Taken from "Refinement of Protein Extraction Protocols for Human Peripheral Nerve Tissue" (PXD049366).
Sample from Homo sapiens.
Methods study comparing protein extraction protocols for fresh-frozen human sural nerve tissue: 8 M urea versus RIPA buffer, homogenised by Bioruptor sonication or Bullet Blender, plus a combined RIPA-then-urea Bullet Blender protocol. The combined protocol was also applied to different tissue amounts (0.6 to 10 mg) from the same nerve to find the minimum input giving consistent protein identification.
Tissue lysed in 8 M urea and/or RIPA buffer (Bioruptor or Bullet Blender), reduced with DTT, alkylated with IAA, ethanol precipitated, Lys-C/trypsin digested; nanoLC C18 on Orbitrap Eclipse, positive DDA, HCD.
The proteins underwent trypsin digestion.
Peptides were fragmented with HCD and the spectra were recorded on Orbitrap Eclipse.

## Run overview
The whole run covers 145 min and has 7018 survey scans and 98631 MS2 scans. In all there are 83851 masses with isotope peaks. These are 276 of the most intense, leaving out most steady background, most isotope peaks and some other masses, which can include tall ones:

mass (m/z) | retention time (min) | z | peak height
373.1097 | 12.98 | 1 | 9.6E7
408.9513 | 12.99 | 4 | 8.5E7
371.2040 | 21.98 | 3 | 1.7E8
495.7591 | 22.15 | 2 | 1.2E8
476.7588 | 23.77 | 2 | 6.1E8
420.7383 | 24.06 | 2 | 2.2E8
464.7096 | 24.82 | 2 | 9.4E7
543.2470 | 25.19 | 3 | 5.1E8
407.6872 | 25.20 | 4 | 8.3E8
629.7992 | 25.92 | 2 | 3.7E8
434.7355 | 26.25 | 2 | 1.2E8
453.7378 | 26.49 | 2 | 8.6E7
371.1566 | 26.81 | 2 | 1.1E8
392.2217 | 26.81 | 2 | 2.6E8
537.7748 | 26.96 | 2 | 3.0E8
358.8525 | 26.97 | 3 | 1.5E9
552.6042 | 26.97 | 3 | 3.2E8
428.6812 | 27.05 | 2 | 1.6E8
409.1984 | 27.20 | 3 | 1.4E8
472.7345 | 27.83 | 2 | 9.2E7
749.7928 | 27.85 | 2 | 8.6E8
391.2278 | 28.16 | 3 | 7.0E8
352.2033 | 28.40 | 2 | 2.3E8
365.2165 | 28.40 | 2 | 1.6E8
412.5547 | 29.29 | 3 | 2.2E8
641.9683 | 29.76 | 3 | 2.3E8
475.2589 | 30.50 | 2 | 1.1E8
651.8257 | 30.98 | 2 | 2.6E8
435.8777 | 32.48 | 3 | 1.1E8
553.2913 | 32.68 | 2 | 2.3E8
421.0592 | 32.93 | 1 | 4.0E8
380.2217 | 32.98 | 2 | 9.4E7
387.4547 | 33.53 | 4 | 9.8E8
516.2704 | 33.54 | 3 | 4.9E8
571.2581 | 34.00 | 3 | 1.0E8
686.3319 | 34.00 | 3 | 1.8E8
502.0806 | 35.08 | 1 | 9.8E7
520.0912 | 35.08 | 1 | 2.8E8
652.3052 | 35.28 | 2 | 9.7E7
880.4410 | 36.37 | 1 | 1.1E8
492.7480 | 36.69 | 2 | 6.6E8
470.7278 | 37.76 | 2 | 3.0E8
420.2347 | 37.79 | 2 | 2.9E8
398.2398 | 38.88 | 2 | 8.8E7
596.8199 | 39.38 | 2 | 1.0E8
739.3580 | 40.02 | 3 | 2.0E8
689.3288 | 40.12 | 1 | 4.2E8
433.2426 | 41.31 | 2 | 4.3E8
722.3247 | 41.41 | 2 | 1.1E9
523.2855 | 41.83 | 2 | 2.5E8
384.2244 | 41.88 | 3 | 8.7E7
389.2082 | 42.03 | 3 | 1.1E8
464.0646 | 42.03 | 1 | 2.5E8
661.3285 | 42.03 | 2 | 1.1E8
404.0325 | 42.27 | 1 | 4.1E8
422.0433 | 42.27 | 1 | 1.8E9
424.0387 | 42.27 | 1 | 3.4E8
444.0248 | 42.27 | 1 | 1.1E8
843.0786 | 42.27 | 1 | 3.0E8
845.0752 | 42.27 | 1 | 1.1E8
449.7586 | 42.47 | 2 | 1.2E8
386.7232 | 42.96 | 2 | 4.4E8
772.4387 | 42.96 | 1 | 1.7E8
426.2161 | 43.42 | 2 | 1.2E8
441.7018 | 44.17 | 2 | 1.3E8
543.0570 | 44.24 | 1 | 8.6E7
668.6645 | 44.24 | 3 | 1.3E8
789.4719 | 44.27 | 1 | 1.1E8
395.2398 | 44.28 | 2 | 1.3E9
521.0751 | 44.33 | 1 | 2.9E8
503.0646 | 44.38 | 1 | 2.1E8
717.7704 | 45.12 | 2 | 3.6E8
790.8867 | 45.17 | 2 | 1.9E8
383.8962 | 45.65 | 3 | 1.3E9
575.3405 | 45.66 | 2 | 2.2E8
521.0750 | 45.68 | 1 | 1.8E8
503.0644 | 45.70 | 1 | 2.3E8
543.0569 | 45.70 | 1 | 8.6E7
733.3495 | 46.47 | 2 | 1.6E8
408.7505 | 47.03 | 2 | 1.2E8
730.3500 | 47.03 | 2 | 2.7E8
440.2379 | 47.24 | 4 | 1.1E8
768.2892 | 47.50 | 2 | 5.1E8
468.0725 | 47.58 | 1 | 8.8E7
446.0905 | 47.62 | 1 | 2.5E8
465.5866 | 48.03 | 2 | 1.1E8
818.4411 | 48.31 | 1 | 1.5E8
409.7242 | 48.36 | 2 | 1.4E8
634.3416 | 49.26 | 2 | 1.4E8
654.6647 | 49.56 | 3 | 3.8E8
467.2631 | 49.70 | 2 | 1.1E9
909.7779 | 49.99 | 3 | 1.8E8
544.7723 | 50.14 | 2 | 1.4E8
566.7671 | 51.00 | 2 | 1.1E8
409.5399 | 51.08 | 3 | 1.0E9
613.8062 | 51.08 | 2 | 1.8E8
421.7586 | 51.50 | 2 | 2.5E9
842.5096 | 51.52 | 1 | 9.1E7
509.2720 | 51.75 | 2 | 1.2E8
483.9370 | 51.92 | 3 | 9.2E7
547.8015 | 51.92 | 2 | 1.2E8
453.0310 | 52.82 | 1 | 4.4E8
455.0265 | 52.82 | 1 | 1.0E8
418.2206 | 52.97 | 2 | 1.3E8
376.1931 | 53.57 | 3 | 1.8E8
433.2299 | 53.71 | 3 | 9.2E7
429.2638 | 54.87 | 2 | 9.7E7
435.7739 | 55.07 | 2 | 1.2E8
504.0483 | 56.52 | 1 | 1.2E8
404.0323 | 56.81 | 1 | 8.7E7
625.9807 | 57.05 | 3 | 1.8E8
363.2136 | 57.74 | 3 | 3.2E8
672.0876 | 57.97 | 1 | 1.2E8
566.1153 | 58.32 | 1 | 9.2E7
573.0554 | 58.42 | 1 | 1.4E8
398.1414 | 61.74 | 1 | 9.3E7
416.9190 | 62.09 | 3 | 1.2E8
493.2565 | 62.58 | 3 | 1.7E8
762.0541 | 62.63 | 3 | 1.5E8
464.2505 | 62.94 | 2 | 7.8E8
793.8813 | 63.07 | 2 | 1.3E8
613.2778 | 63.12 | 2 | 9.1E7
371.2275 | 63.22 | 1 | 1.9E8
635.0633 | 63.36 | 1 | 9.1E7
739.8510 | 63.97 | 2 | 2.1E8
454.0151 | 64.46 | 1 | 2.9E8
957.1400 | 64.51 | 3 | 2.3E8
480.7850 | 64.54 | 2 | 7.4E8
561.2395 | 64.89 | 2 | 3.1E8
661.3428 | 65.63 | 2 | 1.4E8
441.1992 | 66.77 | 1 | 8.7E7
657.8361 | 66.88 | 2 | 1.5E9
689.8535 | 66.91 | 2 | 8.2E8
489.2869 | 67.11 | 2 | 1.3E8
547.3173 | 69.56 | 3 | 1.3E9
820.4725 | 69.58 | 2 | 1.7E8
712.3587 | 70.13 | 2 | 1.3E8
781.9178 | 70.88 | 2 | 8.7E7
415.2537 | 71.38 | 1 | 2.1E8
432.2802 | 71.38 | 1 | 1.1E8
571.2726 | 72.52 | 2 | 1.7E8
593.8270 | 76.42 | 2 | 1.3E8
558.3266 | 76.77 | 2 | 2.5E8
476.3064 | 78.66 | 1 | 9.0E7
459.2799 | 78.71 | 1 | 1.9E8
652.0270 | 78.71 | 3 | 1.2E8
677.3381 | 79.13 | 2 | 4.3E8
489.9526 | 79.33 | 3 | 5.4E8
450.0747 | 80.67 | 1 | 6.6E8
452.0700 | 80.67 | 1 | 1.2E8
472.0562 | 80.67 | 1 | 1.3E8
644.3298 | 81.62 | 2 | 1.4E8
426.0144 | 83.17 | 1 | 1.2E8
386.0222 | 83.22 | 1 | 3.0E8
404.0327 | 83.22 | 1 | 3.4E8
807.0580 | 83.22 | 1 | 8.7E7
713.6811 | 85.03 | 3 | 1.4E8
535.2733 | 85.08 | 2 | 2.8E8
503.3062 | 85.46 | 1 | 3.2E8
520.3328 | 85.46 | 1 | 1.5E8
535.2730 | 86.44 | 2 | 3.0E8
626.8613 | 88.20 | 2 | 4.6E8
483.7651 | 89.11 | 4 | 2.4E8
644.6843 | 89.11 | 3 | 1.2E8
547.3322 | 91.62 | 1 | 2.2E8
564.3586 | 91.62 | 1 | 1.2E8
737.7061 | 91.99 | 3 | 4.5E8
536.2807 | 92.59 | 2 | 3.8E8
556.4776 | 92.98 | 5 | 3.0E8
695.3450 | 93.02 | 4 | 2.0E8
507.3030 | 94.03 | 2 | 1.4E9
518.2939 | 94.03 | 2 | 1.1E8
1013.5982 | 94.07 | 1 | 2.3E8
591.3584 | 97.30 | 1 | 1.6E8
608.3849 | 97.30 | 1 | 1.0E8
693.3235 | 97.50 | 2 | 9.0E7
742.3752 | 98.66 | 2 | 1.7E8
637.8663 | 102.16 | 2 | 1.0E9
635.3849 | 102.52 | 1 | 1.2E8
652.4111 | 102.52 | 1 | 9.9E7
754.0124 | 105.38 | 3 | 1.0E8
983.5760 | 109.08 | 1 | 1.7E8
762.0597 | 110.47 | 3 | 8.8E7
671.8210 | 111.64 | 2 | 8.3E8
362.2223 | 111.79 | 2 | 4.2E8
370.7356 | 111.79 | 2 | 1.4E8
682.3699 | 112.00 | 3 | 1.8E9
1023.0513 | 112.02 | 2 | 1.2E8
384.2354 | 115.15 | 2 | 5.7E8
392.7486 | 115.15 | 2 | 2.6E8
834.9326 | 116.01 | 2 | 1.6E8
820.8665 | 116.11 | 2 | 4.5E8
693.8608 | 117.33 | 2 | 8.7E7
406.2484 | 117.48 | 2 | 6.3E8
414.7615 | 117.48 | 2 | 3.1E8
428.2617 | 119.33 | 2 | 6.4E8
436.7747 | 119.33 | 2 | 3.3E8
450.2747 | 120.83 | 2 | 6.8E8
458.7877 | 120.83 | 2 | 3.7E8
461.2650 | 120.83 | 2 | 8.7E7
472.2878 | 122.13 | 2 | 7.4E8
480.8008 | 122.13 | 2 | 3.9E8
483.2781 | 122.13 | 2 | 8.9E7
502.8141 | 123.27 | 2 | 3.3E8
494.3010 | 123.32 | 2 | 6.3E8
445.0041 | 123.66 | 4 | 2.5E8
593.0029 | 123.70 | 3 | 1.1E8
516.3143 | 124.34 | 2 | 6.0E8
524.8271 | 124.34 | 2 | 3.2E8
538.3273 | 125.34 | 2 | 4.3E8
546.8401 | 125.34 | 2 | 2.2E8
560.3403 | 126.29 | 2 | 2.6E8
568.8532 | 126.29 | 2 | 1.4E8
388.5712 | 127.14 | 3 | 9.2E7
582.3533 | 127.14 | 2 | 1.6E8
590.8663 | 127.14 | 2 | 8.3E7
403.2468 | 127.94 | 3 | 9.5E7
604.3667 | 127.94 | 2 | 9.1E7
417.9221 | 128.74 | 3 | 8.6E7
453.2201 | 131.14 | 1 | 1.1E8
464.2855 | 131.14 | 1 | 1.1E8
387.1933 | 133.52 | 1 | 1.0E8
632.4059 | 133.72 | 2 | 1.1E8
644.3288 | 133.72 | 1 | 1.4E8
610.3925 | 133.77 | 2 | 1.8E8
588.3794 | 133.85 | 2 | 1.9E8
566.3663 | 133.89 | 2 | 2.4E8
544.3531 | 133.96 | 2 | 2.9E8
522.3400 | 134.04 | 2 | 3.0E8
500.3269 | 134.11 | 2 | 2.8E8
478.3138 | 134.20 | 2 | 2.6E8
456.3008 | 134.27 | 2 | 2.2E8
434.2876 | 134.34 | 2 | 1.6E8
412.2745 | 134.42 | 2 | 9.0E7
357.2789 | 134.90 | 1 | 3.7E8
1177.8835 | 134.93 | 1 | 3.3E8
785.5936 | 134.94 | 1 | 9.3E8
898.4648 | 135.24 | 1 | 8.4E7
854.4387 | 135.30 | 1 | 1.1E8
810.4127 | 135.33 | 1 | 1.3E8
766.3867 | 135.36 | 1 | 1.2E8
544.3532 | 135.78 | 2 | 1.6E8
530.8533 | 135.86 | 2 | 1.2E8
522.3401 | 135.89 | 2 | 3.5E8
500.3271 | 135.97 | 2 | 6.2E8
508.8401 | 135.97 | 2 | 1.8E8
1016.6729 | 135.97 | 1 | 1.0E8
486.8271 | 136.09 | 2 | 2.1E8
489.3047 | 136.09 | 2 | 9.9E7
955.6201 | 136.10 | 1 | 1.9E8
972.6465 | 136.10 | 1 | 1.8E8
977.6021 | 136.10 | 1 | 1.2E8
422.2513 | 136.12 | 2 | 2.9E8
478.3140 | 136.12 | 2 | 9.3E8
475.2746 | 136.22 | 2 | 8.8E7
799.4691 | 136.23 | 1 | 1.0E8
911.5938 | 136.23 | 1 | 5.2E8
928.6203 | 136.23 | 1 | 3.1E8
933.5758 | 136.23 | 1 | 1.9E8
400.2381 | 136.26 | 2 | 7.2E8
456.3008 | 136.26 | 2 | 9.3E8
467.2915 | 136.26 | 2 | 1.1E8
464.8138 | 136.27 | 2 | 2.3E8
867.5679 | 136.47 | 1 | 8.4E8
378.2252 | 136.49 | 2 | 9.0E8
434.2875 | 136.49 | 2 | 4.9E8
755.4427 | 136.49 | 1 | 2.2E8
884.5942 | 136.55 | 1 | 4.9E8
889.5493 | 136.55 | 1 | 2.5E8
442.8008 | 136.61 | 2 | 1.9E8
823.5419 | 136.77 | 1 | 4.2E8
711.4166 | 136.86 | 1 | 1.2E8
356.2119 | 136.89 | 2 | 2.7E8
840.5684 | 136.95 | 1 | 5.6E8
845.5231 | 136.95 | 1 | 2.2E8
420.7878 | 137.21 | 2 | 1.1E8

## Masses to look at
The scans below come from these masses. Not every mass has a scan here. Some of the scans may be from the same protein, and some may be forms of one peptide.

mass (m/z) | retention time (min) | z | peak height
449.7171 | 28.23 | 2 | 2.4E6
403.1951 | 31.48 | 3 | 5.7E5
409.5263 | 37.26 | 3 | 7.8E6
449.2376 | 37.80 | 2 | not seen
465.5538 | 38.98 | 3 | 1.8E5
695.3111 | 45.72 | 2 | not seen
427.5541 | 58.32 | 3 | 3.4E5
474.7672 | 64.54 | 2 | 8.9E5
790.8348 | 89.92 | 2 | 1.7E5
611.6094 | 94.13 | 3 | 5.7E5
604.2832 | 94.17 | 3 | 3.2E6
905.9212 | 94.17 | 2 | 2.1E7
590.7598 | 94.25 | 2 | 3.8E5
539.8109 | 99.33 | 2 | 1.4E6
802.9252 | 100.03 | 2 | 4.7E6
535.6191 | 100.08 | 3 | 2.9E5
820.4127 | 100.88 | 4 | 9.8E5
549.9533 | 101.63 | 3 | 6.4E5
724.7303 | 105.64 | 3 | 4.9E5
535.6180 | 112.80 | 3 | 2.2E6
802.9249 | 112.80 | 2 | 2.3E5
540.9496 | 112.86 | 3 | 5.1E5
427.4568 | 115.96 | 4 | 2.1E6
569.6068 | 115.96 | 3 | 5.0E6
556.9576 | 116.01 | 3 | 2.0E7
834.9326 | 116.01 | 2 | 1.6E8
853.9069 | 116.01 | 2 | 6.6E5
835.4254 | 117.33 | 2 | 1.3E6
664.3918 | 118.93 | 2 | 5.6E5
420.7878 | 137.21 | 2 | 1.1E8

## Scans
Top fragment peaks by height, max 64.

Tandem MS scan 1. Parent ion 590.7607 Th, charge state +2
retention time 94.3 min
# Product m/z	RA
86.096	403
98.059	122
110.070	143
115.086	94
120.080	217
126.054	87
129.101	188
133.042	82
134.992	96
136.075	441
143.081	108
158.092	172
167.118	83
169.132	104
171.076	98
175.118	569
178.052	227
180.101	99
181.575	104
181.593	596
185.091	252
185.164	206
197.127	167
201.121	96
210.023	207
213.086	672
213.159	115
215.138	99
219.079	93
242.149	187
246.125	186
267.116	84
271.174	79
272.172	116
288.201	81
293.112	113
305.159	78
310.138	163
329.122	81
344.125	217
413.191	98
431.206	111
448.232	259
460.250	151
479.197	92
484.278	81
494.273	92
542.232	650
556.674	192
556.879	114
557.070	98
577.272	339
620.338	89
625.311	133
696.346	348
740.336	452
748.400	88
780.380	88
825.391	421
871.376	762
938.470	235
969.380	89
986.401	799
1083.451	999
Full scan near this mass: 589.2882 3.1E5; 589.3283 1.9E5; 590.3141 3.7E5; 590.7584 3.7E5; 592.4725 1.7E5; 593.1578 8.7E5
Annotated peaks: 175.118 -> y1+, 288.201 -> y2+, 448.232 -> y3+, 577.272 -> y4+, 740.336 -> y5+, 871.376 -> y6+, 986.401 -> y7+, 1083.451 -> y8+, 542.232 -> y8++, 310.138 -> b3+, 158.092 -> y1-NH3+, 271.174 -> y2-NH3+, 431.206 -> y3-NH3+, 969.380 -> y7-NH3+, 167.118 -> a2+, 185.091 -> internal PD-CO, 213.086 -> internal PD, 293.112 -> internal YE, 344.125 -> internal PDM, 86.096 -> imm L/I, 133.042 -> imm C(cam), 136.075 -> imm Y
Best match: PPDMYEC[Carbamidomethyl]LR, probability 0.99
Source protein: Lumican (LUM, P51884)

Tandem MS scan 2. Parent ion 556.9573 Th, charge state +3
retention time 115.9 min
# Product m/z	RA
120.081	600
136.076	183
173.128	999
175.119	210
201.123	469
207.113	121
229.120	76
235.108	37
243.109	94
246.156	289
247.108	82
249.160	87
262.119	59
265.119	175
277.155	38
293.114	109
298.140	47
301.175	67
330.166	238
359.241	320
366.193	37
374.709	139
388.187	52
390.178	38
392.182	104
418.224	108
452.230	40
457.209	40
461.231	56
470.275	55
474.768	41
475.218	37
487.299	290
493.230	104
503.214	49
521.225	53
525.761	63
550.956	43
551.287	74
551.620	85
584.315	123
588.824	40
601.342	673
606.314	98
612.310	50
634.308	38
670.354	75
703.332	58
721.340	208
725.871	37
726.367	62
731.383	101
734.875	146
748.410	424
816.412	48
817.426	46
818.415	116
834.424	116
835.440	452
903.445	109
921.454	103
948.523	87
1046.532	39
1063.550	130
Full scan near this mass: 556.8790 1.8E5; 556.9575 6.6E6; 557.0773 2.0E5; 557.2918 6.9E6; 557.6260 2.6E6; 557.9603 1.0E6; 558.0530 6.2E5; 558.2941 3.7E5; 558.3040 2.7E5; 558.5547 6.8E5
Annotated peaks: 175.119 -> y1+, 246.156 -> y2+, 359.241 -> y3+, 487.299 -> y4+, 601.342 -> y5+, 301.175 -> y5++, 748.410 -> y6+, 374.709 -> y6++, 835.440 -> y7+, 418.224 -> y7++, 948.523 -> y8+, 474.768 -> y8++, 1063.550 -> y9+, 588.824 -> y10++, 670.354 -> y11++, 734.875 -> y12++, 201.123 -> b2+, 330.166 -> b3+, 493.230 -> b4+, 606.314 -> b5+, 721.340 -> b6+, 834.424 -> b7+, 921.454 -> b8+, 470.275 -> y4-NH3+, 584.315 -> y5-NH3+, 731.383 -> y6-NH3+, 366.193 -> y6-NH3++, 817.426 -> y7-H2O+, 818.415 -> y7-NH3+, 1046.532 -> y9-NH3+, 725.871 -> y12-H2O++, 726.367 -> y12-NH3++, 475.218 -> b4-H2O+, 703.332 -> b6-H2O+, 816.412 -> b7-H2O+, 903.445 -> b8-H2O+, 173.128 -> a2+, 550.956 -> parent-H2O+++, 551.287 -> parent-NH3+++, 207.113 -> internal SF-CO, 229.120 -> internal LD, 235.108 -> internal SF, 243.109 -> internal NQ, 249.160 -> internal YL-CO, 262.119 -> internal FN, 265.119 -> internal EY-CO, 277.155 -> internal YL, 293.114 -> internal EY, 390.178 -> internal FNQ, 392.182 -> internal YLD, 521.225 -> internal EYLD, 120.081 -> imm F, 136.076 -> imm Y, 551.620 -> parent-NH3+++ iso1
Best match: SLEYLDLSFNQIAR, probability 0.99
Source protein: Lumican (LUM, P51884)

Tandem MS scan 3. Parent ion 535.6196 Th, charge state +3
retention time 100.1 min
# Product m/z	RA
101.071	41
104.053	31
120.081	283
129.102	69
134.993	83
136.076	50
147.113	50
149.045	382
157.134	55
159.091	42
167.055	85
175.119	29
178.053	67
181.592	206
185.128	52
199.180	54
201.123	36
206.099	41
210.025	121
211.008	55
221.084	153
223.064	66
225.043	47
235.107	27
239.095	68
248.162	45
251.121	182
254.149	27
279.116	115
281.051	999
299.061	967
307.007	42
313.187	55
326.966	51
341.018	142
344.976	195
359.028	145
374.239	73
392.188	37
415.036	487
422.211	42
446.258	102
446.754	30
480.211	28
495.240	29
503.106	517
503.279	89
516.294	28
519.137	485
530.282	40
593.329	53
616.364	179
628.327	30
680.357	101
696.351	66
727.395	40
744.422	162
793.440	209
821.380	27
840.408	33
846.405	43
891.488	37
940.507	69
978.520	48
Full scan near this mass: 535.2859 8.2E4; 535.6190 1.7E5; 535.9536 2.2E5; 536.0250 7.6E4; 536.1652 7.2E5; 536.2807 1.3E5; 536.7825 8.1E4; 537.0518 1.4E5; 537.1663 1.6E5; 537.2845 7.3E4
Annotated peaks: 147.113 -> y1+, 374.239 -> y4+, 503.279 -> y5+, 616.364 -> y6+, 744.422 -> y7+, 891.488 -> y8+, 978.520 -> y9+, 185.128 -> b2+, 313.187 -> b3+, 129.102 -> y1-H2O+, 727.395 -> y7-NH3+, 696.351 -> b6-H2O+, 157.134 -> a2+, 101.071 -> imm Q, 120.081 -> imm F, 159.091 -> imm W
Best match: IAQWQSFQLEGGLK, probability 0.99
Source protein: Alpha-2-macroglobulin (A2M, P01023)
Looks chimeric with: MFLSFPTTK (2+), giving 248.162 -> y2+, 279.116 -> b2+, 446.258 -> y4+, 593.329 -> y5+, 680.357 -> y6+, 793.440 -> y7+, 940.507 -> y8+

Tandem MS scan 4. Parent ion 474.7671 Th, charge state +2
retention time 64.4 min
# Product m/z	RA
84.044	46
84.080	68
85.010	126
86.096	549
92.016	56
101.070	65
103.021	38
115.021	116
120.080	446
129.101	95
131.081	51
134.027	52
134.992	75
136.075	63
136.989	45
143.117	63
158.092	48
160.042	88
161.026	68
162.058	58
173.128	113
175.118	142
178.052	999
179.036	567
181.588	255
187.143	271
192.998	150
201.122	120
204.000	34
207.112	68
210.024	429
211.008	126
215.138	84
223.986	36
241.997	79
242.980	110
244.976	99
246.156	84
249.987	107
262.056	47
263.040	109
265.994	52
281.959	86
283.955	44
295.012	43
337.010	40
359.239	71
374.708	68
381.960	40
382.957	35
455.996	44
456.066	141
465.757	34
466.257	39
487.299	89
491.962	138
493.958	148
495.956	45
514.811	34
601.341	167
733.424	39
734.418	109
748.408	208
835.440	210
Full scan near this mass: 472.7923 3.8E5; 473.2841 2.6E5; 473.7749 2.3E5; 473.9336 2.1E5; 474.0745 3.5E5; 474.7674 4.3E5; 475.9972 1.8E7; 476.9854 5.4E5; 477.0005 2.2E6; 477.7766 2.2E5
Against scan 2, this peptide measures about 720.33 Da lighter. Shared peaks include scan 2's y1+, y2+, y3+, y4+, y5+, y6+, y6++ and y7+. Moved by the same mass: scan 2's b8+ to 201.122 (b2+ here).
Annotated peaks: 175.118 -> y1+, 246.156 -> y2+, 359.239 -> y3+, 487.299 -> y4+, 601.341 -> y5+, 748.408 -> y6+, 374.708 -> y6++, 835.440 -> y7+, 201.122 -> b2+, 158.092 -> y1-NH3+, 173.128 -> a2+, 465.757 -> parent-H2O++, 466.257 -> parent-NH3++, 84.044 -> imm Q-NH3, 86.096 -> imm L/I, 101.070 -> imm Q, 120.080 -> imm F
Best match: LSFNQIAR, probability 0.99
Source protein: Lumican (LUM, P51884)

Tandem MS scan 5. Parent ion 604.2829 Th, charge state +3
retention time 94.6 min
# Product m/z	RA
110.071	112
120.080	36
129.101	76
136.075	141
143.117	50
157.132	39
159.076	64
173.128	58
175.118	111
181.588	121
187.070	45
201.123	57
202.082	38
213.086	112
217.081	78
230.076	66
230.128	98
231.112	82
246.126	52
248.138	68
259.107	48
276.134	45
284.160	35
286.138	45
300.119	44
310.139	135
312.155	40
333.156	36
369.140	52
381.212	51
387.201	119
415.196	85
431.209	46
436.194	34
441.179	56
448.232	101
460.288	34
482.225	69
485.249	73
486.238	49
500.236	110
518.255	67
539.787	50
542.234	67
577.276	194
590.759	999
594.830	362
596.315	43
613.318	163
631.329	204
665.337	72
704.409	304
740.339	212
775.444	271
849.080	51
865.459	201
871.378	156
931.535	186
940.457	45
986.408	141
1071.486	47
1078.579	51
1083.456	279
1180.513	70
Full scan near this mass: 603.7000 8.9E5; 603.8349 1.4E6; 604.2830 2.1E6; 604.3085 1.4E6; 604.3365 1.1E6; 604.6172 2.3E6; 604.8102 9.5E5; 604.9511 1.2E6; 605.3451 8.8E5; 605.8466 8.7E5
Relative to scan 1, the neutral mass is about 630.32 Da heavier. Recurring here: scan 1's y1+, y3+, y4+, y5+, y6+, y7+, y8+ and y8++. Shifted by that mass: that scan's b3+ to 940.457 (b9+ here).
Annotated peaks: 175.118 -> y1+, 448.232 -> y3+, 577.276 -> y4+, 740.339 -> y5+, 871.378 -> y6+, 436.194 -> y6++, 986.408 -> y7+, 1083.456 -> y8+, 542.234 -> y8++, 1180.513 -> y9+, 590.759 -> y9++, 201.123 -> b2+, 431.209 -> b4+, 631.329 -> b6+, 940.457 -> b9+, 312.155 -> b3-H2O+, 500.236 -> b5-H2O+, 613.318 -> b6-H2O+, 173.128 -> a2+, 213.086 -> internal PD, 217.081 -> internal SE, 310.139 -> internal PPD, 441.179 -> internal PPDM, 136.075 -> imm Y
Best match: ISETSLPPDMYEC[Carbamidomethyl]LR, probability 0.99
Source protein: Lumican (LUM, P51884)

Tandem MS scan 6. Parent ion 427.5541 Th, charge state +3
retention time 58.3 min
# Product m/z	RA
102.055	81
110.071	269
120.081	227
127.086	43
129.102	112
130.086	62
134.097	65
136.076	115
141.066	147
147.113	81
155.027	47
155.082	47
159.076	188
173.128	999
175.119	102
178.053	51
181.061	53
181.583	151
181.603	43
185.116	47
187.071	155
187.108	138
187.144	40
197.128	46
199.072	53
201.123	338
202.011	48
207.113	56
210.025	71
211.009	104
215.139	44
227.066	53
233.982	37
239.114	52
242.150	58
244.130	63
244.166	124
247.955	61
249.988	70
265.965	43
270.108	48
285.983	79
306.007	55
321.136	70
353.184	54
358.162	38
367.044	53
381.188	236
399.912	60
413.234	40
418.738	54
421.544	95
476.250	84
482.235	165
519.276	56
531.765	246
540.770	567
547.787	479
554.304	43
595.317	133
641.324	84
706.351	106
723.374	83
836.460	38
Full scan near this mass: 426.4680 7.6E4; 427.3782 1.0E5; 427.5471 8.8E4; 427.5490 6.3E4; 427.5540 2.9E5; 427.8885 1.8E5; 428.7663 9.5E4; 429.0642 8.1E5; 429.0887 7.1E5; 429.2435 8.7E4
Annotated peaks: 147.113 -> y1+, 244.130 -> y2+, 381.188 -> y3+, 482.235 -> y4+, 595.317 -> y5+, 723.374 -> y6+, 836.460 -> y7+, 418.738 -> y7++, 476.250 -> y8++, 540.770 -> y9++, 201.123 -> b2+, 129.102 -> y1-H2O+, 130.086 -> y1-NH3+, 706.351 -> y6-NH3+, 353.184 -> y6-H2O++, 531.765 -> y9-H2O++, 173.128 -> a2+, 187.144 -> internal LT-CO, 197.128 -> internal LT-H2O, 215.139 -> internal LT, 239.114 -> internal TH, 242.150 -> internal LQ, 358.162 -> internal LED, 102.055 -> imm E, 110.071 -> imm H
Best match: SLEDLQLTHN[Ammonia-loss]K, probability 0.75
Source protein: Lumican (LUM, P51884), if the peptide is right

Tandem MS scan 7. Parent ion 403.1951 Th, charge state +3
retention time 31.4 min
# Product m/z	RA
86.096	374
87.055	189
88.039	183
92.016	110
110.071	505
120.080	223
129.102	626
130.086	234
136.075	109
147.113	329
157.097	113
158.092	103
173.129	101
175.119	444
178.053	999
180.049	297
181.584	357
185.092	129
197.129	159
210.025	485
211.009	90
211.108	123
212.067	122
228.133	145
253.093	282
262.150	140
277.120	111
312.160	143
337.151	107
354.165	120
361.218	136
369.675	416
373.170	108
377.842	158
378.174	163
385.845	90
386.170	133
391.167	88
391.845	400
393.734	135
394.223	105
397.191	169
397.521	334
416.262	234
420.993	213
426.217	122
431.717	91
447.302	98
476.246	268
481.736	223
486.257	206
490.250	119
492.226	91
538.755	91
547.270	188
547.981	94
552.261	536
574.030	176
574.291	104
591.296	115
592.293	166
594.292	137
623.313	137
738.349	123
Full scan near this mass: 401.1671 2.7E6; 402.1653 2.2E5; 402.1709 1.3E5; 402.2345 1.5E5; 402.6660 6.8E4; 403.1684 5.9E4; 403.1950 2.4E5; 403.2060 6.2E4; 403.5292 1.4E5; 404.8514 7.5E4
Annotated peaks: 147.113 -> y1+, 373.170 -> y3+, 486.257 -> y4+, 623.313 -> y5+, 312.160 -> y5++, 738.349 -> y6+, 369.675 -> y6++, 426.217 -> y7++, 490.250 -> y8++, 547.270 -> y9++, 129.102 -> y1-H2O+, 130.086 -> y1-NH3+, 481.736 -> y8-NH3++, 538.755 -> y9-NH3++, 212.067 -> b2-NH3+, 87.055 -> a1+, 397.191 -> parent-H2O+++, 397.521 -> parent-NH3+++, 86.096 -> imm L/I, 88.039 -> imm D, 110.071 -> imm H
Best match: NNQIDHID[Dehydrated]EK, probability 0.65 / NNQIDHIDE[Dehydrated]K, probability 0.20
Source protein: Lumican (LUM, P51884)

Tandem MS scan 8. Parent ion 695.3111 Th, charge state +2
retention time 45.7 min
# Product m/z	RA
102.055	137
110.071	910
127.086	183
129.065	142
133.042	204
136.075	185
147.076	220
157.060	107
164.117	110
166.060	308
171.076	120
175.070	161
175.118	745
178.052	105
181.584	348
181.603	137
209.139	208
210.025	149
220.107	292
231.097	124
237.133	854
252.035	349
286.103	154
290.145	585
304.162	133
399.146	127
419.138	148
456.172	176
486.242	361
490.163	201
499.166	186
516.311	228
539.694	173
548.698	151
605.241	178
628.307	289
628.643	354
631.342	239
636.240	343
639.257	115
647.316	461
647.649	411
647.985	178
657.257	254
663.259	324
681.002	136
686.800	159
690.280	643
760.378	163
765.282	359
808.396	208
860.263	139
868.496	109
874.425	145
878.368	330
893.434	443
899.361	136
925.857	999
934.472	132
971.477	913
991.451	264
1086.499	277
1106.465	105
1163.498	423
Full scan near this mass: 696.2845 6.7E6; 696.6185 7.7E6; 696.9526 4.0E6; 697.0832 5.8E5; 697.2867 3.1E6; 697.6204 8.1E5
Annotated peaks: 175.118 -> y1+, 304.162 -> y2+, 516.311 -> y4+, 631.342 -> y5+, 760.378 -> y6+, 874.425 -> y7+, 971.477 -> y8+, 486.242 -> y8++, 1086.499 -> y9+, 175.070 -> b2+, 419.138 -> b4+, 157.060 -> b2-H2O+, 286.103 -> b3-H2O+, 147.076 -> a2+, 686.800 -> parent-NH3++, 456.172 -> internal EDPN, 102.055 -> imm E
Best match: SSEDPNEDIVER, probability 0.99
Source protein: Immunoglobulin J chain (JCHAIN, P01591)
Looks chimeric with: VHTEC[Carbamidomethyl]C[Carbamidomethyl]HGDLLEC[Carbamidomethyl]ADDR (3+), giving 237.133 -> b2+, 290.145 -> y2+, 636.240 -> y5+, 765.282 -> y6+, 878.368 -> y7+, 991.451 -> y8+, 1106.465 -> y9+, 1163.498 -> y10+

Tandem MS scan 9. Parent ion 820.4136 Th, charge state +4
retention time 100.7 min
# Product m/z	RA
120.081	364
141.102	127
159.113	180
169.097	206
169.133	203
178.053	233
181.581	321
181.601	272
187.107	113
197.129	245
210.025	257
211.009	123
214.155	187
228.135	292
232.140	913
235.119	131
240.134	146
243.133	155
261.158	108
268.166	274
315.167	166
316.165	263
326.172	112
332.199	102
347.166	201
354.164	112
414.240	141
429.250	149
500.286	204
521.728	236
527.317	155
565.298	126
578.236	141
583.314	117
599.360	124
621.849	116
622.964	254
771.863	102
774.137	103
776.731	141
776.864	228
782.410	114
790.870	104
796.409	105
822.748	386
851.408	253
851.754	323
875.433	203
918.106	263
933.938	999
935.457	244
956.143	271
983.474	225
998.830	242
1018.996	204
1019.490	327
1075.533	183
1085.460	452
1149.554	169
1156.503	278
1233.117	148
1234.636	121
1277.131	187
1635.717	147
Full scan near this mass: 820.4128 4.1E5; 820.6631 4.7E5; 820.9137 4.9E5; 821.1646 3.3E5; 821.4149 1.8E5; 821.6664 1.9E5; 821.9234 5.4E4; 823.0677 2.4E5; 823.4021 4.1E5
Annotated peaks: 232.140 -> y2+, 347.166 -> y3+, 578.236 -> y5+, 1085.460 -> y9+, 1156.503 -> y10+, 933.938 -> y16++, 622.964 -> y16+++, 983.474 -> y17++, 1018.996 -> y18++, 1075.533 -> y19++, 1233.117 -> y22++, 851.408 -> y23+++, 918.106 -> y25+++, 187.107 -> b2+, 414.240 -> b4+, 527.317 -> b5+, 169.097 -> b2-H2O+, 268.166 -> b3-H2O+, 796.409 -> b8-H2O+, 159.113 -> a2+, 169.133 -> internal VP-CO, 197.129 -> internal VP, 228.135 -> internal VQ, 235.119 -> internal PH, 243.133 -> internal LE, 261.158 -> internal FL, 315.167 -> internal SVQ, 316.165 -> internal PAF, 326.172 -> internal PVE, 332.199 -> internal AFL, 429.250 -> internal PAFL, 500.286 -> internal PAFLA, 583.314 -> internal PVEKE, 599.360 -> internal PAFLAV, 120.081 -> imm F, 1019.490 -> y18++ iso1
Best match: VSVQLEASPAFLAVPVEKEQAPHC[Carbamidomethyl]IC[Carbamidomethyl]AN[Deamidated]GR, probability 0.90
Source protein: Alpha-2-macroglobulin (A2M, P01023)

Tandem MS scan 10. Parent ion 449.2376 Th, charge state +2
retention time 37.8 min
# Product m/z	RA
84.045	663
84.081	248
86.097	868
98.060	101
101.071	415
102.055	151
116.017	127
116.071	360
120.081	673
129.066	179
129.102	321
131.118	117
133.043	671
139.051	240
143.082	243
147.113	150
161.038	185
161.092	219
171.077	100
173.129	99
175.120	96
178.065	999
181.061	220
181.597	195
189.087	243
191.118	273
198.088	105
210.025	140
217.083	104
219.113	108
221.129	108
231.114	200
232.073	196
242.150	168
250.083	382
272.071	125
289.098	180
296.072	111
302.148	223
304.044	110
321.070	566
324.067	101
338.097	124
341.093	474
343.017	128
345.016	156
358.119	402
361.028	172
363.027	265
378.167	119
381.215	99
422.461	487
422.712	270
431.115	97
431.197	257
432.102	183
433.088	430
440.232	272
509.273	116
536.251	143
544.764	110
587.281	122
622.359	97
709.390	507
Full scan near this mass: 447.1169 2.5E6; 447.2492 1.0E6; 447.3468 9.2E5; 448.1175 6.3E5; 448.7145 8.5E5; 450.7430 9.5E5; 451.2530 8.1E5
Annotated peaks: 147.113 -> y1+, 381.215 -> y3+, 509.273 -> y4+, 622.359 -> y5+, 709.390 -> y6+, 189.087 -> b2+, 129.102 -> y1-H2O+, 171.077 -> b2-H2O+, 161.092 -> a2+, 440.232 -> parent-H2O++, 84.045 -> imm Q-NH3, 84.081 -> imm K-NH3, 86.097 -> imm L/I, 101.071 -> imm Q, 120.081 -> imm F
Best match: STSIQSFK, probability 0.99
Source protein: Plastin-3 (PLS3, P13797)

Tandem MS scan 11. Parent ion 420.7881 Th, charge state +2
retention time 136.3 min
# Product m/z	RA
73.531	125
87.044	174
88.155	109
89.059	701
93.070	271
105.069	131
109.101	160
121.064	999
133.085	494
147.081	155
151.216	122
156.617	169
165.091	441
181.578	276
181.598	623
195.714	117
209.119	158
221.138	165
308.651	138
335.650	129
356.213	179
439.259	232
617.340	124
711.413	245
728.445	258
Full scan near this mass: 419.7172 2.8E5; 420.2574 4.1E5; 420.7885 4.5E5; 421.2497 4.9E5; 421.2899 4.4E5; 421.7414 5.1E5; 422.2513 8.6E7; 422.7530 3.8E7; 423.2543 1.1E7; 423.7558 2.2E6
Annotated peaks: no assignments
Best match: no peptide assigned

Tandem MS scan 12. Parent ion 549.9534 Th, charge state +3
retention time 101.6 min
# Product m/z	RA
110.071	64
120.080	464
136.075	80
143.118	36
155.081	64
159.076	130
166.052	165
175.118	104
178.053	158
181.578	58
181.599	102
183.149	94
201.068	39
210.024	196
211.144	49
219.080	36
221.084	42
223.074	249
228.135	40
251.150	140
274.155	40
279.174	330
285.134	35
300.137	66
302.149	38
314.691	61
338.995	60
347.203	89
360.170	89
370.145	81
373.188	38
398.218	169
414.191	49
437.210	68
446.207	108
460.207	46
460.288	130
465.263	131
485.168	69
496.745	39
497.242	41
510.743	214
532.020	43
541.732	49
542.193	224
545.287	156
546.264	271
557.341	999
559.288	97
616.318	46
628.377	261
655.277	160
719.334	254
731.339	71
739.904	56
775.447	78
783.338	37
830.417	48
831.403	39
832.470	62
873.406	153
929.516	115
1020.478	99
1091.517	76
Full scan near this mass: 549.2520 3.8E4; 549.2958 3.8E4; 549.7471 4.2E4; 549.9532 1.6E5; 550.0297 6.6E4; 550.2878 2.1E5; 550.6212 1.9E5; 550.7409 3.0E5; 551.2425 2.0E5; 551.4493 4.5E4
Annotated peaks: no assignments
Best match: no reliable match

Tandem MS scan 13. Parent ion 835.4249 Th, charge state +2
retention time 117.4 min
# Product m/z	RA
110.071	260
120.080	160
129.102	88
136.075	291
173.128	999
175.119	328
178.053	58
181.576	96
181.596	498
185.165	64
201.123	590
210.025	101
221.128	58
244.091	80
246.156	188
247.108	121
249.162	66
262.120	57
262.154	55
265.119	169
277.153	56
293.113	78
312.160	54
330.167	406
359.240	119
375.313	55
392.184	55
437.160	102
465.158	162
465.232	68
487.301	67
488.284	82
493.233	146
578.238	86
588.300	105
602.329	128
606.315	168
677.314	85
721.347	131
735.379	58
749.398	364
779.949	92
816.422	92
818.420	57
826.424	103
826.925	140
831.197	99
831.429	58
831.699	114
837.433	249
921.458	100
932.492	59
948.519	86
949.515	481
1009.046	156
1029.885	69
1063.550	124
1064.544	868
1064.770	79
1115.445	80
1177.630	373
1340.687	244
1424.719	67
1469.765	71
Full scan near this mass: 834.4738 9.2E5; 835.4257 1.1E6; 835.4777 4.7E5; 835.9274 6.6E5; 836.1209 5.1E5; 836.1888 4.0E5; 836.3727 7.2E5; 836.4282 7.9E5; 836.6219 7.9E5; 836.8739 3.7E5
Relative to scan 2, this peptide measures about 0.99 Da heavier. Shared peaks include that scan's b4+, b5+, b6+, b8+, y1+, y2+, y3+ and y4+. Shifted by that mass, divided by the ion's charge: scan 2's y5+ to 602.329, y6+ to 749.398, y8+ to 949.515, y9+ to 1064.544, y12++ to 735.379.
Annotated peaks: 175.119 -> y1+, 246.156 -> y2+, 359.240 -> y3+, 487.301 -> y4+, 602.329 -> y5+, 749.398 -> y6+, 949.515 -> y8+, 1064.544 -> y9+, 1177.630 -> y10+, 1340.687 -> y11+, 735.379 -> y12++, 201.123 -> b2+, 330.167 -> b3+, 493.233 -> b4+, 606.315 -> b5+, 721.347 -> b6+, 921.458 -> b8+, 1424.719 -> b12+, 818.420 -> y7-H2O+, 932.492 -> y8-NH3+, 312.160 -> b3-H2O+, 588.300 -> b5-H2O+, 816.422 -> b7-H2O+, 173.128 -> a2+, 826.424 -> parent-H2O++, 826.925 -> parent-NH3++, 265.119 -> internal EY-CO, 293.113 -> internal EY, 392.184 -> internal YLD, 120.080 -> imm F, 136.075 -> imm Y
Best match: SLEYLDLSFN[Deamidated]QIAR, probability 0.65 / SLEYLDLSFNQ[Deamidated]IAR, probability 0.35
Source protein: Lumican (LUM, P51884)

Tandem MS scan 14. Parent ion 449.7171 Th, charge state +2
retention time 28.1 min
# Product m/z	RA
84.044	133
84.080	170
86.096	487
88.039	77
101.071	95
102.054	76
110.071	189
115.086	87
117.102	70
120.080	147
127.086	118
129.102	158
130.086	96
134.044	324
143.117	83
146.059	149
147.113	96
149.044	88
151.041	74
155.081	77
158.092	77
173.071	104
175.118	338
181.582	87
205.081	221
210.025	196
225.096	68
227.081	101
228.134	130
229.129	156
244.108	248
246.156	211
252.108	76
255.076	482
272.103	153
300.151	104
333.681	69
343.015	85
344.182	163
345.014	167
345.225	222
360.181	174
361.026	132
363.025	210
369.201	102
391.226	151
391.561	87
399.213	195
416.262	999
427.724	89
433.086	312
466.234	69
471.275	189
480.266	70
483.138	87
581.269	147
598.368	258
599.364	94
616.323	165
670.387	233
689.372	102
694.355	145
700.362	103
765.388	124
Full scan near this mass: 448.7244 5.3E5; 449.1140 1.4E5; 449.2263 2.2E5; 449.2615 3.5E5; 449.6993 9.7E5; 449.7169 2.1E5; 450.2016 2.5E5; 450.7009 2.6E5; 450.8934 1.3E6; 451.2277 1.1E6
Annotated peaks: 134.044 -> y1+, 205.081 -> y2+, 581.269 -> b5+, 694.355 -> b6+, 765.388 -> b7+, 300.151 -> y3-H2O+, 84.044 -> imm E-H2O, 86.096 -> imm L/I, 88.039 -> imm D, 102.054 -> imm E, 110.071 -> imm H
Best match: LSHNELAD, probability 0.25
Source protein: Lumican (LUM, P51884), if the peptide is right

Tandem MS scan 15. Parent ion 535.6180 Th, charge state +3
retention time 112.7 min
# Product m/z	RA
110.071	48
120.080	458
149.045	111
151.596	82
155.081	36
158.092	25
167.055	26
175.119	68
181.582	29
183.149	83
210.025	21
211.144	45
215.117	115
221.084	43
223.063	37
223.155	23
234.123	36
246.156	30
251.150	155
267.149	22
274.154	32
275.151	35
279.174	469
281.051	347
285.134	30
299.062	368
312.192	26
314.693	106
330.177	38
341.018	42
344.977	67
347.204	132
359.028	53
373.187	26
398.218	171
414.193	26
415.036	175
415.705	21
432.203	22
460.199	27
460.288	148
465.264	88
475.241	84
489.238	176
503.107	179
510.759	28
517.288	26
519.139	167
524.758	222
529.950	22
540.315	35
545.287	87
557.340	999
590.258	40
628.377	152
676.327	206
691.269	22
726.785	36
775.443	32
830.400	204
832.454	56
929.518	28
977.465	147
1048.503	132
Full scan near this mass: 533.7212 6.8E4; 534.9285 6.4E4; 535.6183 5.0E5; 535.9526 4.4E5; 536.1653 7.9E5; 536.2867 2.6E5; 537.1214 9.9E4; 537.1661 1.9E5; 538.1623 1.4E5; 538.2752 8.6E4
Annotated peaks: 175.119 -> y1+, 246.156 -> y2+, 347.204 -> y3+, 460.288 -> y4+, 557.340 -> y5+, 279.174 -> y5++, 628.377 -> y6+, 314.693 -> y6++, 775.443 -> y7+, 929.518 -> y9+, 465.264 -> y9++, 251.150 -> b2+, 398.218 -> b3+, 545.287 -> b4+, 676.327 -> b5+, 830.400 -> b7+, 415.705 -> b7++, 977.465 -> b8+, 489.238 -> b8++, 1048.503 -> b9+, 524.758 -> b9++, 158.092 -> y1-NH3+, 330.177 -> y3-NH3+, 540.315 -> y5-NH3+, 223.155 -> a2+, 517.288 -> a4+, 155.081 -> internal PG, 183.149 -> internal PL-CO, 211.144 -> internal PL, 285.134 -> internal HF, 312.192 -> internal PLT, 373.187 -> internal PGFA, 432.203 -> internal HFF, 110.071 -> imm H, 120.080 -> imm F
Best match: LHFFMPGFAPLTAR, probability 0.99
Source protein: Tubulin beta-3 chain (TUBB3, Q13509)

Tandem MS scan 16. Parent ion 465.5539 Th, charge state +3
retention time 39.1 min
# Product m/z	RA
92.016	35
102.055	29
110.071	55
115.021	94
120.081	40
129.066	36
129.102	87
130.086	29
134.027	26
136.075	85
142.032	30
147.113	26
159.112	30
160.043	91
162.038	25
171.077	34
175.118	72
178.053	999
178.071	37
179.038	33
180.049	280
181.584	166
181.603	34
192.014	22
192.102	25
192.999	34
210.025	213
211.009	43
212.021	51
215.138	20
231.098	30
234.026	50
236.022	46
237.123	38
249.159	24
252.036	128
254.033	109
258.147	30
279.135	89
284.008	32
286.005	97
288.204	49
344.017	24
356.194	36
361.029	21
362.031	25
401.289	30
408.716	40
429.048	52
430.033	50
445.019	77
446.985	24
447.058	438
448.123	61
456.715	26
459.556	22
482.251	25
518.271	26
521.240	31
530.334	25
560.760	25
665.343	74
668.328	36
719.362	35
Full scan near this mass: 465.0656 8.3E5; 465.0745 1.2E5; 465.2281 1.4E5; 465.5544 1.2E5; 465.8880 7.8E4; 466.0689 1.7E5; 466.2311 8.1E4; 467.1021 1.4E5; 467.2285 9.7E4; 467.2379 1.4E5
Annotated peaks: no assignments
Best match: unknown

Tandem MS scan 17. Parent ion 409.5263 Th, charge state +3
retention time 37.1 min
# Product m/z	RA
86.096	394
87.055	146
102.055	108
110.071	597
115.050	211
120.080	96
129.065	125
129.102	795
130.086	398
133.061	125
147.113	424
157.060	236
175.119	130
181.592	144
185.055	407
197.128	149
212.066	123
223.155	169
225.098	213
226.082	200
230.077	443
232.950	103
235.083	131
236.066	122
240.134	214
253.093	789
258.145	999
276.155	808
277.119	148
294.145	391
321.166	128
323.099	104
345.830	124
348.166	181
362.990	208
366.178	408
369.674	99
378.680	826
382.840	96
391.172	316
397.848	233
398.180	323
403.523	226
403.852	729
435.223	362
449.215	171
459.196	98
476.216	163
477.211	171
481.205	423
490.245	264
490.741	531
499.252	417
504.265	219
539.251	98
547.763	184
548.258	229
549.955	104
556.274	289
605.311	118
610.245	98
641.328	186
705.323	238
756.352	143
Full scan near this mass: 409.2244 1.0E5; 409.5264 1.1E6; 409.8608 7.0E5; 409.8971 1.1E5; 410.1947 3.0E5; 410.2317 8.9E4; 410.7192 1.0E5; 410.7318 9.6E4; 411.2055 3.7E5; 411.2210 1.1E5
Annotated peaks: 147.113 -> y1+, 276.155 -> y2+, 504.265 -> y4+, 641.328 -> y5+, 321.166 -> y5++, 756.352 -> y6+, 378.680 -> y6++, 435.223 -> y7++, 499.252 -> y8++, 556.274 -> y9++, 230.077 -> b2+, 476.216 -> b8++, 129.102 -> y1-H2O+, 130.086 -> y1-NH3+, 258.145 -> y2-H2O+, 369.674 -> y6-H2O++, 490.245 -> y8-H2O++, 490.741 -> y8-NH3++, 547.763 -> y9-NH3++, 212.066 -> b2-H2O+, 403.523 -> parent-H2O+++, 403.852 -> parent-NH3+++, 225.098 -> internal DH-CO, 253.093 -> internal DH, 366.178 -> internal IDH, 481.205 -> internal DHID, 86.096 -> imm L/I, 87.055 -> imm N, 102.055 -> imm E, 110.071 -> imm H
Best match: N[Deamidated]NQIDHIDEK, probability 0.75 / NN[Deamidated]QIDHIDEK, probability 0.20
Source protein: Lumican (LUM, P51884)

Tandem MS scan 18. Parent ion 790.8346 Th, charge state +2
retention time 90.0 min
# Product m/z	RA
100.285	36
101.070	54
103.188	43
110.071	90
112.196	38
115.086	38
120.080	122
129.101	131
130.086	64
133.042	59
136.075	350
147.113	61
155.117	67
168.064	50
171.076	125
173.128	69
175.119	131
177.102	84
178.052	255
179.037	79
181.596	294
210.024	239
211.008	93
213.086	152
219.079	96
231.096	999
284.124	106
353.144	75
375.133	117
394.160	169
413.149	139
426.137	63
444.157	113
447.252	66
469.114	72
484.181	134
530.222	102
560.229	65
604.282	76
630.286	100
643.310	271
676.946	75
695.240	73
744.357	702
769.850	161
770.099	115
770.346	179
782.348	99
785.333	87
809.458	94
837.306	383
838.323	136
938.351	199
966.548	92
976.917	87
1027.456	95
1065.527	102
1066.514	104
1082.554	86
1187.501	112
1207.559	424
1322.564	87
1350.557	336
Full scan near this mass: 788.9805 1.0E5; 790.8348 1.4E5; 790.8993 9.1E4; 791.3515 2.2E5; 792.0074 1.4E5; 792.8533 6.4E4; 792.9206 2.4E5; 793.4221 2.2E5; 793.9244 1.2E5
Annotated peaks: 231.096 -> y2+, 394.160 -> y3+, 837.306 -> y7+, 938.351 -> y8+, 530.222 -> b5+, 643.310 -> b6+, 744.357 -> b7+, 1027.456 -> b10+, 1187.501 -> b11+, 1350.557 -> b12+, 213.086 -> y2-H2O+, 1322.564 -> a12+, 284.124 -> internal ET[Dehydrated]A, 133.042 -> imm C(cam), 136.075 -> imm Y
Best match: M[Oxidation]VET[Dehydrated]ALTPDAC[Carbamidomethyl]YPD, probability 0.20 / M[Oxidation]VE[Dehydrated]TALTPDAC[Carbamidomethyl]YPD, probability 0.15
Source protein: Immunoglobulin J chain (JCHAIN, P01591), if the peptide is right

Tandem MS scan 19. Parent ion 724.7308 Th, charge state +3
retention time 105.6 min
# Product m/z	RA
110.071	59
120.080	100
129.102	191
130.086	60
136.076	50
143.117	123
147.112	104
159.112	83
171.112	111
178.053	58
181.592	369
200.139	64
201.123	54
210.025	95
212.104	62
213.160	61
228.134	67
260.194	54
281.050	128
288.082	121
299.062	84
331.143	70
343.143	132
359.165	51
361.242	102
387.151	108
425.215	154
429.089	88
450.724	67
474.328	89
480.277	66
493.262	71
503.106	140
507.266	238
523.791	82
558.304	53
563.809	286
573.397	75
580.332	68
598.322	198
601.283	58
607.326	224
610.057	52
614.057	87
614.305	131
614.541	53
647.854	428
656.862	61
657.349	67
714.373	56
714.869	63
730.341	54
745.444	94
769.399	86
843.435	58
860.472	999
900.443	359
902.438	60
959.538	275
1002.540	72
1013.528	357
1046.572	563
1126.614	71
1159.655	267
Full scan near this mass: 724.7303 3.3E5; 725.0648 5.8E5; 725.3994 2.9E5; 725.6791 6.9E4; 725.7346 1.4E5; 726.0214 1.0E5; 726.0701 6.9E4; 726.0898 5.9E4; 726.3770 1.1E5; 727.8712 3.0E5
Annotated peaks: 147.112 -> y1+, 260.194 -> y2+, 361.242 -> y3+, 474.328 -> y4+, 573.397 -> y5+, 745.444 -> y7+, 860.472 -> y8+, 959.538 -> y9+, 480.277 -> y9++, 1046.572 -> y10+, 523.791 -> y10++, 1159.655 -> y11+, 580.332 -> y11++, 171.112 -> b2+, 228.134 -> b3+, 558.304 -> b6+, 769.399 -> b8+, 900.443 -> b9+, 450.724 -> b9++, 1013.528 -> b10+, 507.266 -> b10++, 1126.614 -> b11+, 563.809 -> b11++, 607.326 -> b12++, 656.862 -> b13++, 714.373 -> b14++, 129.102 -> y1-H2O+, 130.086 -> y1-NH3+, 598.322 -> b12-H2O++, 647.854 -> b13-H2O++, 143.117 -> a2+, 200.139 -> a3+, 201.123 -> internal IS, 212.104 -> internal PN, 213.160 -> internal VI, 288.082 -> internal N[Deamidated]GD, 331.143 -> internal AGMA, 343.143 -> internal PNM, 387.151 -> internal VN[Deamidated]GD, 714.869 -> b14++ iso1
Best match: VAGMAKPNMIISVN[Deamidated]GDVITIK, probability 0.99
Source protein: Fatty acid-binding protein, adipocyte (FABP4, P15090)

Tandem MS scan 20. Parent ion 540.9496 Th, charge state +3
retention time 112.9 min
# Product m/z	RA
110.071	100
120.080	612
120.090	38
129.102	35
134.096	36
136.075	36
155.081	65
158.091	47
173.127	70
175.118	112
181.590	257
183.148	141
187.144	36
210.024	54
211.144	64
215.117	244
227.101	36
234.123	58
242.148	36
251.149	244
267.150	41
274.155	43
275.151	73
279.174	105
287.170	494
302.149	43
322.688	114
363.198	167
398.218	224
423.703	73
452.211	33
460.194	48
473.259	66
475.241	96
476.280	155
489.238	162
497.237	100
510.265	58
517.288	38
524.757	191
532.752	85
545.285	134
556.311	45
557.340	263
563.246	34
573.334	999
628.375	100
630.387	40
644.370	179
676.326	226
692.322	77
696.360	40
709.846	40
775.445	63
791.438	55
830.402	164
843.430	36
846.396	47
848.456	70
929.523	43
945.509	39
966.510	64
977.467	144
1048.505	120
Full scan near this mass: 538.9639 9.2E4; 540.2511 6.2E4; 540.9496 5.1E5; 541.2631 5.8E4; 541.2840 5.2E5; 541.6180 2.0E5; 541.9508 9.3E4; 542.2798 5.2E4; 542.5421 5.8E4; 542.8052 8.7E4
Annotated peaks: no assignments
Best match: not identified

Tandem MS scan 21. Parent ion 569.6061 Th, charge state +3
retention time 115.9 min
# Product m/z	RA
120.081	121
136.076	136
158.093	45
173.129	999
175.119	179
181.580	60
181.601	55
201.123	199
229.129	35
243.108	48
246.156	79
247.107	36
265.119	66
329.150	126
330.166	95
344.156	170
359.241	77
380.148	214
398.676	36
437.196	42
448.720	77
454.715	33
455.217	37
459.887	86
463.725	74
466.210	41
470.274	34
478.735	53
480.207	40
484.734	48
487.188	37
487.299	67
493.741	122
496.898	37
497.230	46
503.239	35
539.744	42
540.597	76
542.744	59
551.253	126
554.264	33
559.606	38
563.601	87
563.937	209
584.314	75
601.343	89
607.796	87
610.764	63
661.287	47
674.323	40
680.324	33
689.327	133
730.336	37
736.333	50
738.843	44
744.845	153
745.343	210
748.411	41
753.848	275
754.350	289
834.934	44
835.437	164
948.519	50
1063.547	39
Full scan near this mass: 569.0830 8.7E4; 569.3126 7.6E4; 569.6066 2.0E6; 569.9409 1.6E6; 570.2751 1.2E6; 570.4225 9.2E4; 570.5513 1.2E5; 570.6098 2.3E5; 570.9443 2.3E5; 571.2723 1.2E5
Relative to scan 2, this peptide measures about 37.95 Da heavier. Recurring here: scan 2's y1+, y2+, y3+, y4+, y5+, y6+, y7+ and y8+. Shifted by that mass, divided by the ion's charge: that scan's y10++ to 607.796, y11++ to 689.327, y12++ to 753.848.
Annotated peaks: 175.119 -> y1+, 246.156 -> y2+, 359.241 -> y3+, 487.299 -> y4+, 601.343 -> y5+, 748.411 -> y6+, 835.437 -> y7+, 948.519 -> y8+, 551.253 -> y9++, 607.796 -> y10++, 689.327 -> y11++, 459.887 -> y11+++, 753.848 -> y12++, 540.597 -> y13+++, 201.123 -> b2+, 330.166 -> b3+, 158.093 -> y1-NH3+, 229.129 -> y2-NH3+, 470.274 -> y4-NH3+, 584.314 -> y5-NH3+, 542.744 -> y9-NH3++, 680.324 -> y11-H2O++, 744.845 -> y12-H2O++, 745.343 -> y12-NH3++, 173.129 -> a2+, 563.601 -> parent-H2O+++, 563.937 -> parent-NH3+++, 243.108 -> internal NQ, 380.148 -> internal LD[Cation:Ca]L, 120.081 -> imm F, 136.076 -> imm Y, 754.350 -> y12++ iso1
Best match: SLEYLDLSFNQIAR with a calcium ion in place of two protons (+37.947 Da) (unlocalised), probability 0.90
Source protein: Lumican (LUM, P51884)

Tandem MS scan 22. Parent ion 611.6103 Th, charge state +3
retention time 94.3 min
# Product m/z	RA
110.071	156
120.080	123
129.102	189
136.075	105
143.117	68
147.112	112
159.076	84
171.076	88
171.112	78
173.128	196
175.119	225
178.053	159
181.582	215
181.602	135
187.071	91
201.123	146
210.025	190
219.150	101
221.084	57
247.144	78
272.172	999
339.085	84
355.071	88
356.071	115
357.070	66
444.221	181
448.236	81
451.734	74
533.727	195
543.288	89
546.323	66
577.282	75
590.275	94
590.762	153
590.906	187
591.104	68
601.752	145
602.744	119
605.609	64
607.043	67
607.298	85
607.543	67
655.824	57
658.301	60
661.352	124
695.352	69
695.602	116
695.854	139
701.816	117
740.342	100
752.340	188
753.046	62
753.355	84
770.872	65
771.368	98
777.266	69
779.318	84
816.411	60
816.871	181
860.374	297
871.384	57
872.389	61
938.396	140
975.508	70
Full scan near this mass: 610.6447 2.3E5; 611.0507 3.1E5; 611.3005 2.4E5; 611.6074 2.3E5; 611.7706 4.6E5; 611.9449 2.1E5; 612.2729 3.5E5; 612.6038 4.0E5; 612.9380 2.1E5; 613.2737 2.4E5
Against scan 5, the neutral mass is about 21.98 Da heavier. Shared peaks include that scan's b2+, y1+, y3+, y4+, y5+ and y6+. Moved by the same mass, divided by the ion's charge: that scan's y9++ to 601.752.
Annotated peaks: 175.119 -> y1+, 448.236 -> y3+, 577.282 -> y4+, 740.342 -> y5+, 871.384 -> y6+, 601.752 -> y9++, 658.301 -> y10++, 701.816 -> y11++, 752.340 -> y12++, 860.374 -> y14++, 201.123 -> b2+, 173.128 -> a2+, 605.609 -> parent-H2O+++, 136.075 -> imm Y, 872.389 -> y6+ iso1
Best match: ISETSLPPDMYEC[Carbamidomethyl]LR + a sodium ion in place of a proton (+21.982 Da) (site open), probability 0.90
Source protein: Lumican (LUM, P51884)

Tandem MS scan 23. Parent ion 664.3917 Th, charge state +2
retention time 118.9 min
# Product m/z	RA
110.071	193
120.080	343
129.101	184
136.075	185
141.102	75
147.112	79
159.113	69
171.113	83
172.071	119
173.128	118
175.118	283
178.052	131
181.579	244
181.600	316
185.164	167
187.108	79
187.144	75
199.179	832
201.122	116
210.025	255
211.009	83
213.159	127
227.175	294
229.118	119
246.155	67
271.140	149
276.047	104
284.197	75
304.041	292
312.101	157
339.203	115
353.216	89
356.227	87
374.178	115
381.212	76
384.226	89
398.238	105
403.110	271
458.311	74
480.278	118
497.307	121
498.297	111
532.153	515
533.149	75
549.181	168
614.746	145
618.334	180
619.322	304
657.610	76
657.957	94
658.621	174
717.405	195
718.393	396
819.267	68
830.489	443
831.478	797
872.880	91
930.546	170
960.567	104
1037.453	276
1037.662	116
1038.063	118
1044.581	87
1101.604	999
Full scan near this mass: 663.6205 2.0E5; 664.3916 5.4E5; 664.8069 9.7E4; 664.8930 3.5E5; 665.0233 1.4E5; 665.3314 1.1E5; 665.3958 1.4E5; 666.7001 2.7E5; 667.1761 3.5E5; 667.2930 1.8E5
Annotated peaks: no assignments
Best match: unknown

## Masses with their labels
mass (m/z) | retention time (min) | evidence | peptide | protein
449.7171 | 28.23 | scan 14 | LSHNELAD (only a guess) | LUM, if the peptide is right
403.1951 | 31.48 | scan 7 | NNQIDHID[Dehydrated]EK (site uncertain) | LUM
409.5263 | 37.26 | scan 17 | N[Deamidated]NQIDHIDEK (site uncertain) | LUM
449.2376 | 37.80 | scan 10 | STSIQSFK | PLS3
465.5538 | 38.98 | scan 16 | unknown | -
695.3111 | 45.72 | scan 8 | SSEDPNEDIVER | JCHAIN
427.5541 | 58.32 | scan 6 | SLEDLQLTHN[Ammonia-loss]K (uncertain) | LUM, if the peptide is right
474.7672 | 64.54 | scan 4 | LSFNQIAR | LUM
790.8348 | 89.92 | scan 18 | M[Oxidation]VET[Dehydrated]ALTPDAC[Carbamidomethyl]YPD (only a guess) | JCHAIN, if the peptide is right
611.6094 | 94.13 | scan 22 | ISETSLPPDMYEC[Carbamidomethyl]LR, carrying a sodium ion in place of a proton (+21.982 Da) at an undetermined site | LUM
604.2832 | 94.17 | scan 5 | ISETSLPPDMYEC[Carbamidomethyl]LR | LUM
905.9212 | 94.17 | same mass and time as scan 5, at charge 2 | ISETSLPPDMYEC[Carbamidomethyl]LR | LUM
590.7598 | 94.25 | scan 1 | PPDMYEC[Carbamidomethyl]LR | LUM
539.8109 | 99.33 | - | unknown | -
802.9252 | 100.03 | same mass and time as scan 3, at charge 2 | IAQWQSFQLEGGLK | A2M
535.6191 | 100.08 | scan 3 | IAQWQSFQLEGGLK | A2M
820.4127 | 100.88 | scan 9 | VSVQLEASPAFLAVPVEKEQAPHC[Carbamidomethyl]IC[Carbamidomethyl]AN[Deamidated]GR | A2M
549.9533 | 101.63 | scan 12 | unknown | -
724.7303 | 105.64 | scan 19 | VAGMAKPNMIISVN[Deamidated]GDVITIK | FABP4
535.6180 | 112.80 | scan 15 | LHFFMPGFAPLTAR | TUBB3
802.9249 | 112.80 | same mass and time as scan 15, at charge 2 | LHFFMPGFAPLTAR | TUBB3
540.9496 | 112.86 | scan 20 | unknown | -
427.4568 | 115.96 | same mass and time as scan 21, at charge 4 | SLEYLDLSFNQIAR, carrying a calcium ion in place of two protons (+37.947 Da) at an undetermined site | LUM
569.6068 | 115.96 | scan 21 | SLEYLDLSFNQIAR + a calcium ion in place of two protons (+37.947 Da) (site open) | LUM
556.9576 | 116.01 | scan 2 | SLEYLDLSFNQIAR | LUM
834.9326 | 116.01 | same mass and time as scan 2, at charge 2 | SLEYLDLSFNQIAR | LUM
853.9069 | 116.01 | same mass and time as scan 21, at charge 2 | SLEYLDLSFNQIAR, carrying a calcium ion in place of two protons (+37.947 Da) at an undetermined site | LUM
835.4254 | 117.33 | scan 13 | SLEYLDLSFN[Deamidated]QIAR (site uncertain) | LUM
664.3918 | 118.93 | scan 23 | unknown | -
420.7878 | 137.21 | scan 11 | probably an ethoxylated polymer, one of a series with steps of C2H4O | -

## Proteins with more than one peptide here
- Scans 1, 2, 4, 5, 7, 13, 17, 21 and 22: 5 peptides of Lumican (LUM, P51884). These scans cover residues 75-84, 185-198 and 316-330 of its 338 residues. Scans 6 and 14 may belong here too.
- Scans 3 and 9: 2 peptides of Alpha-2-macroglobulin (A2M, P01023). These scans cover residues 175-188 and 824-853 of its 1474 residues.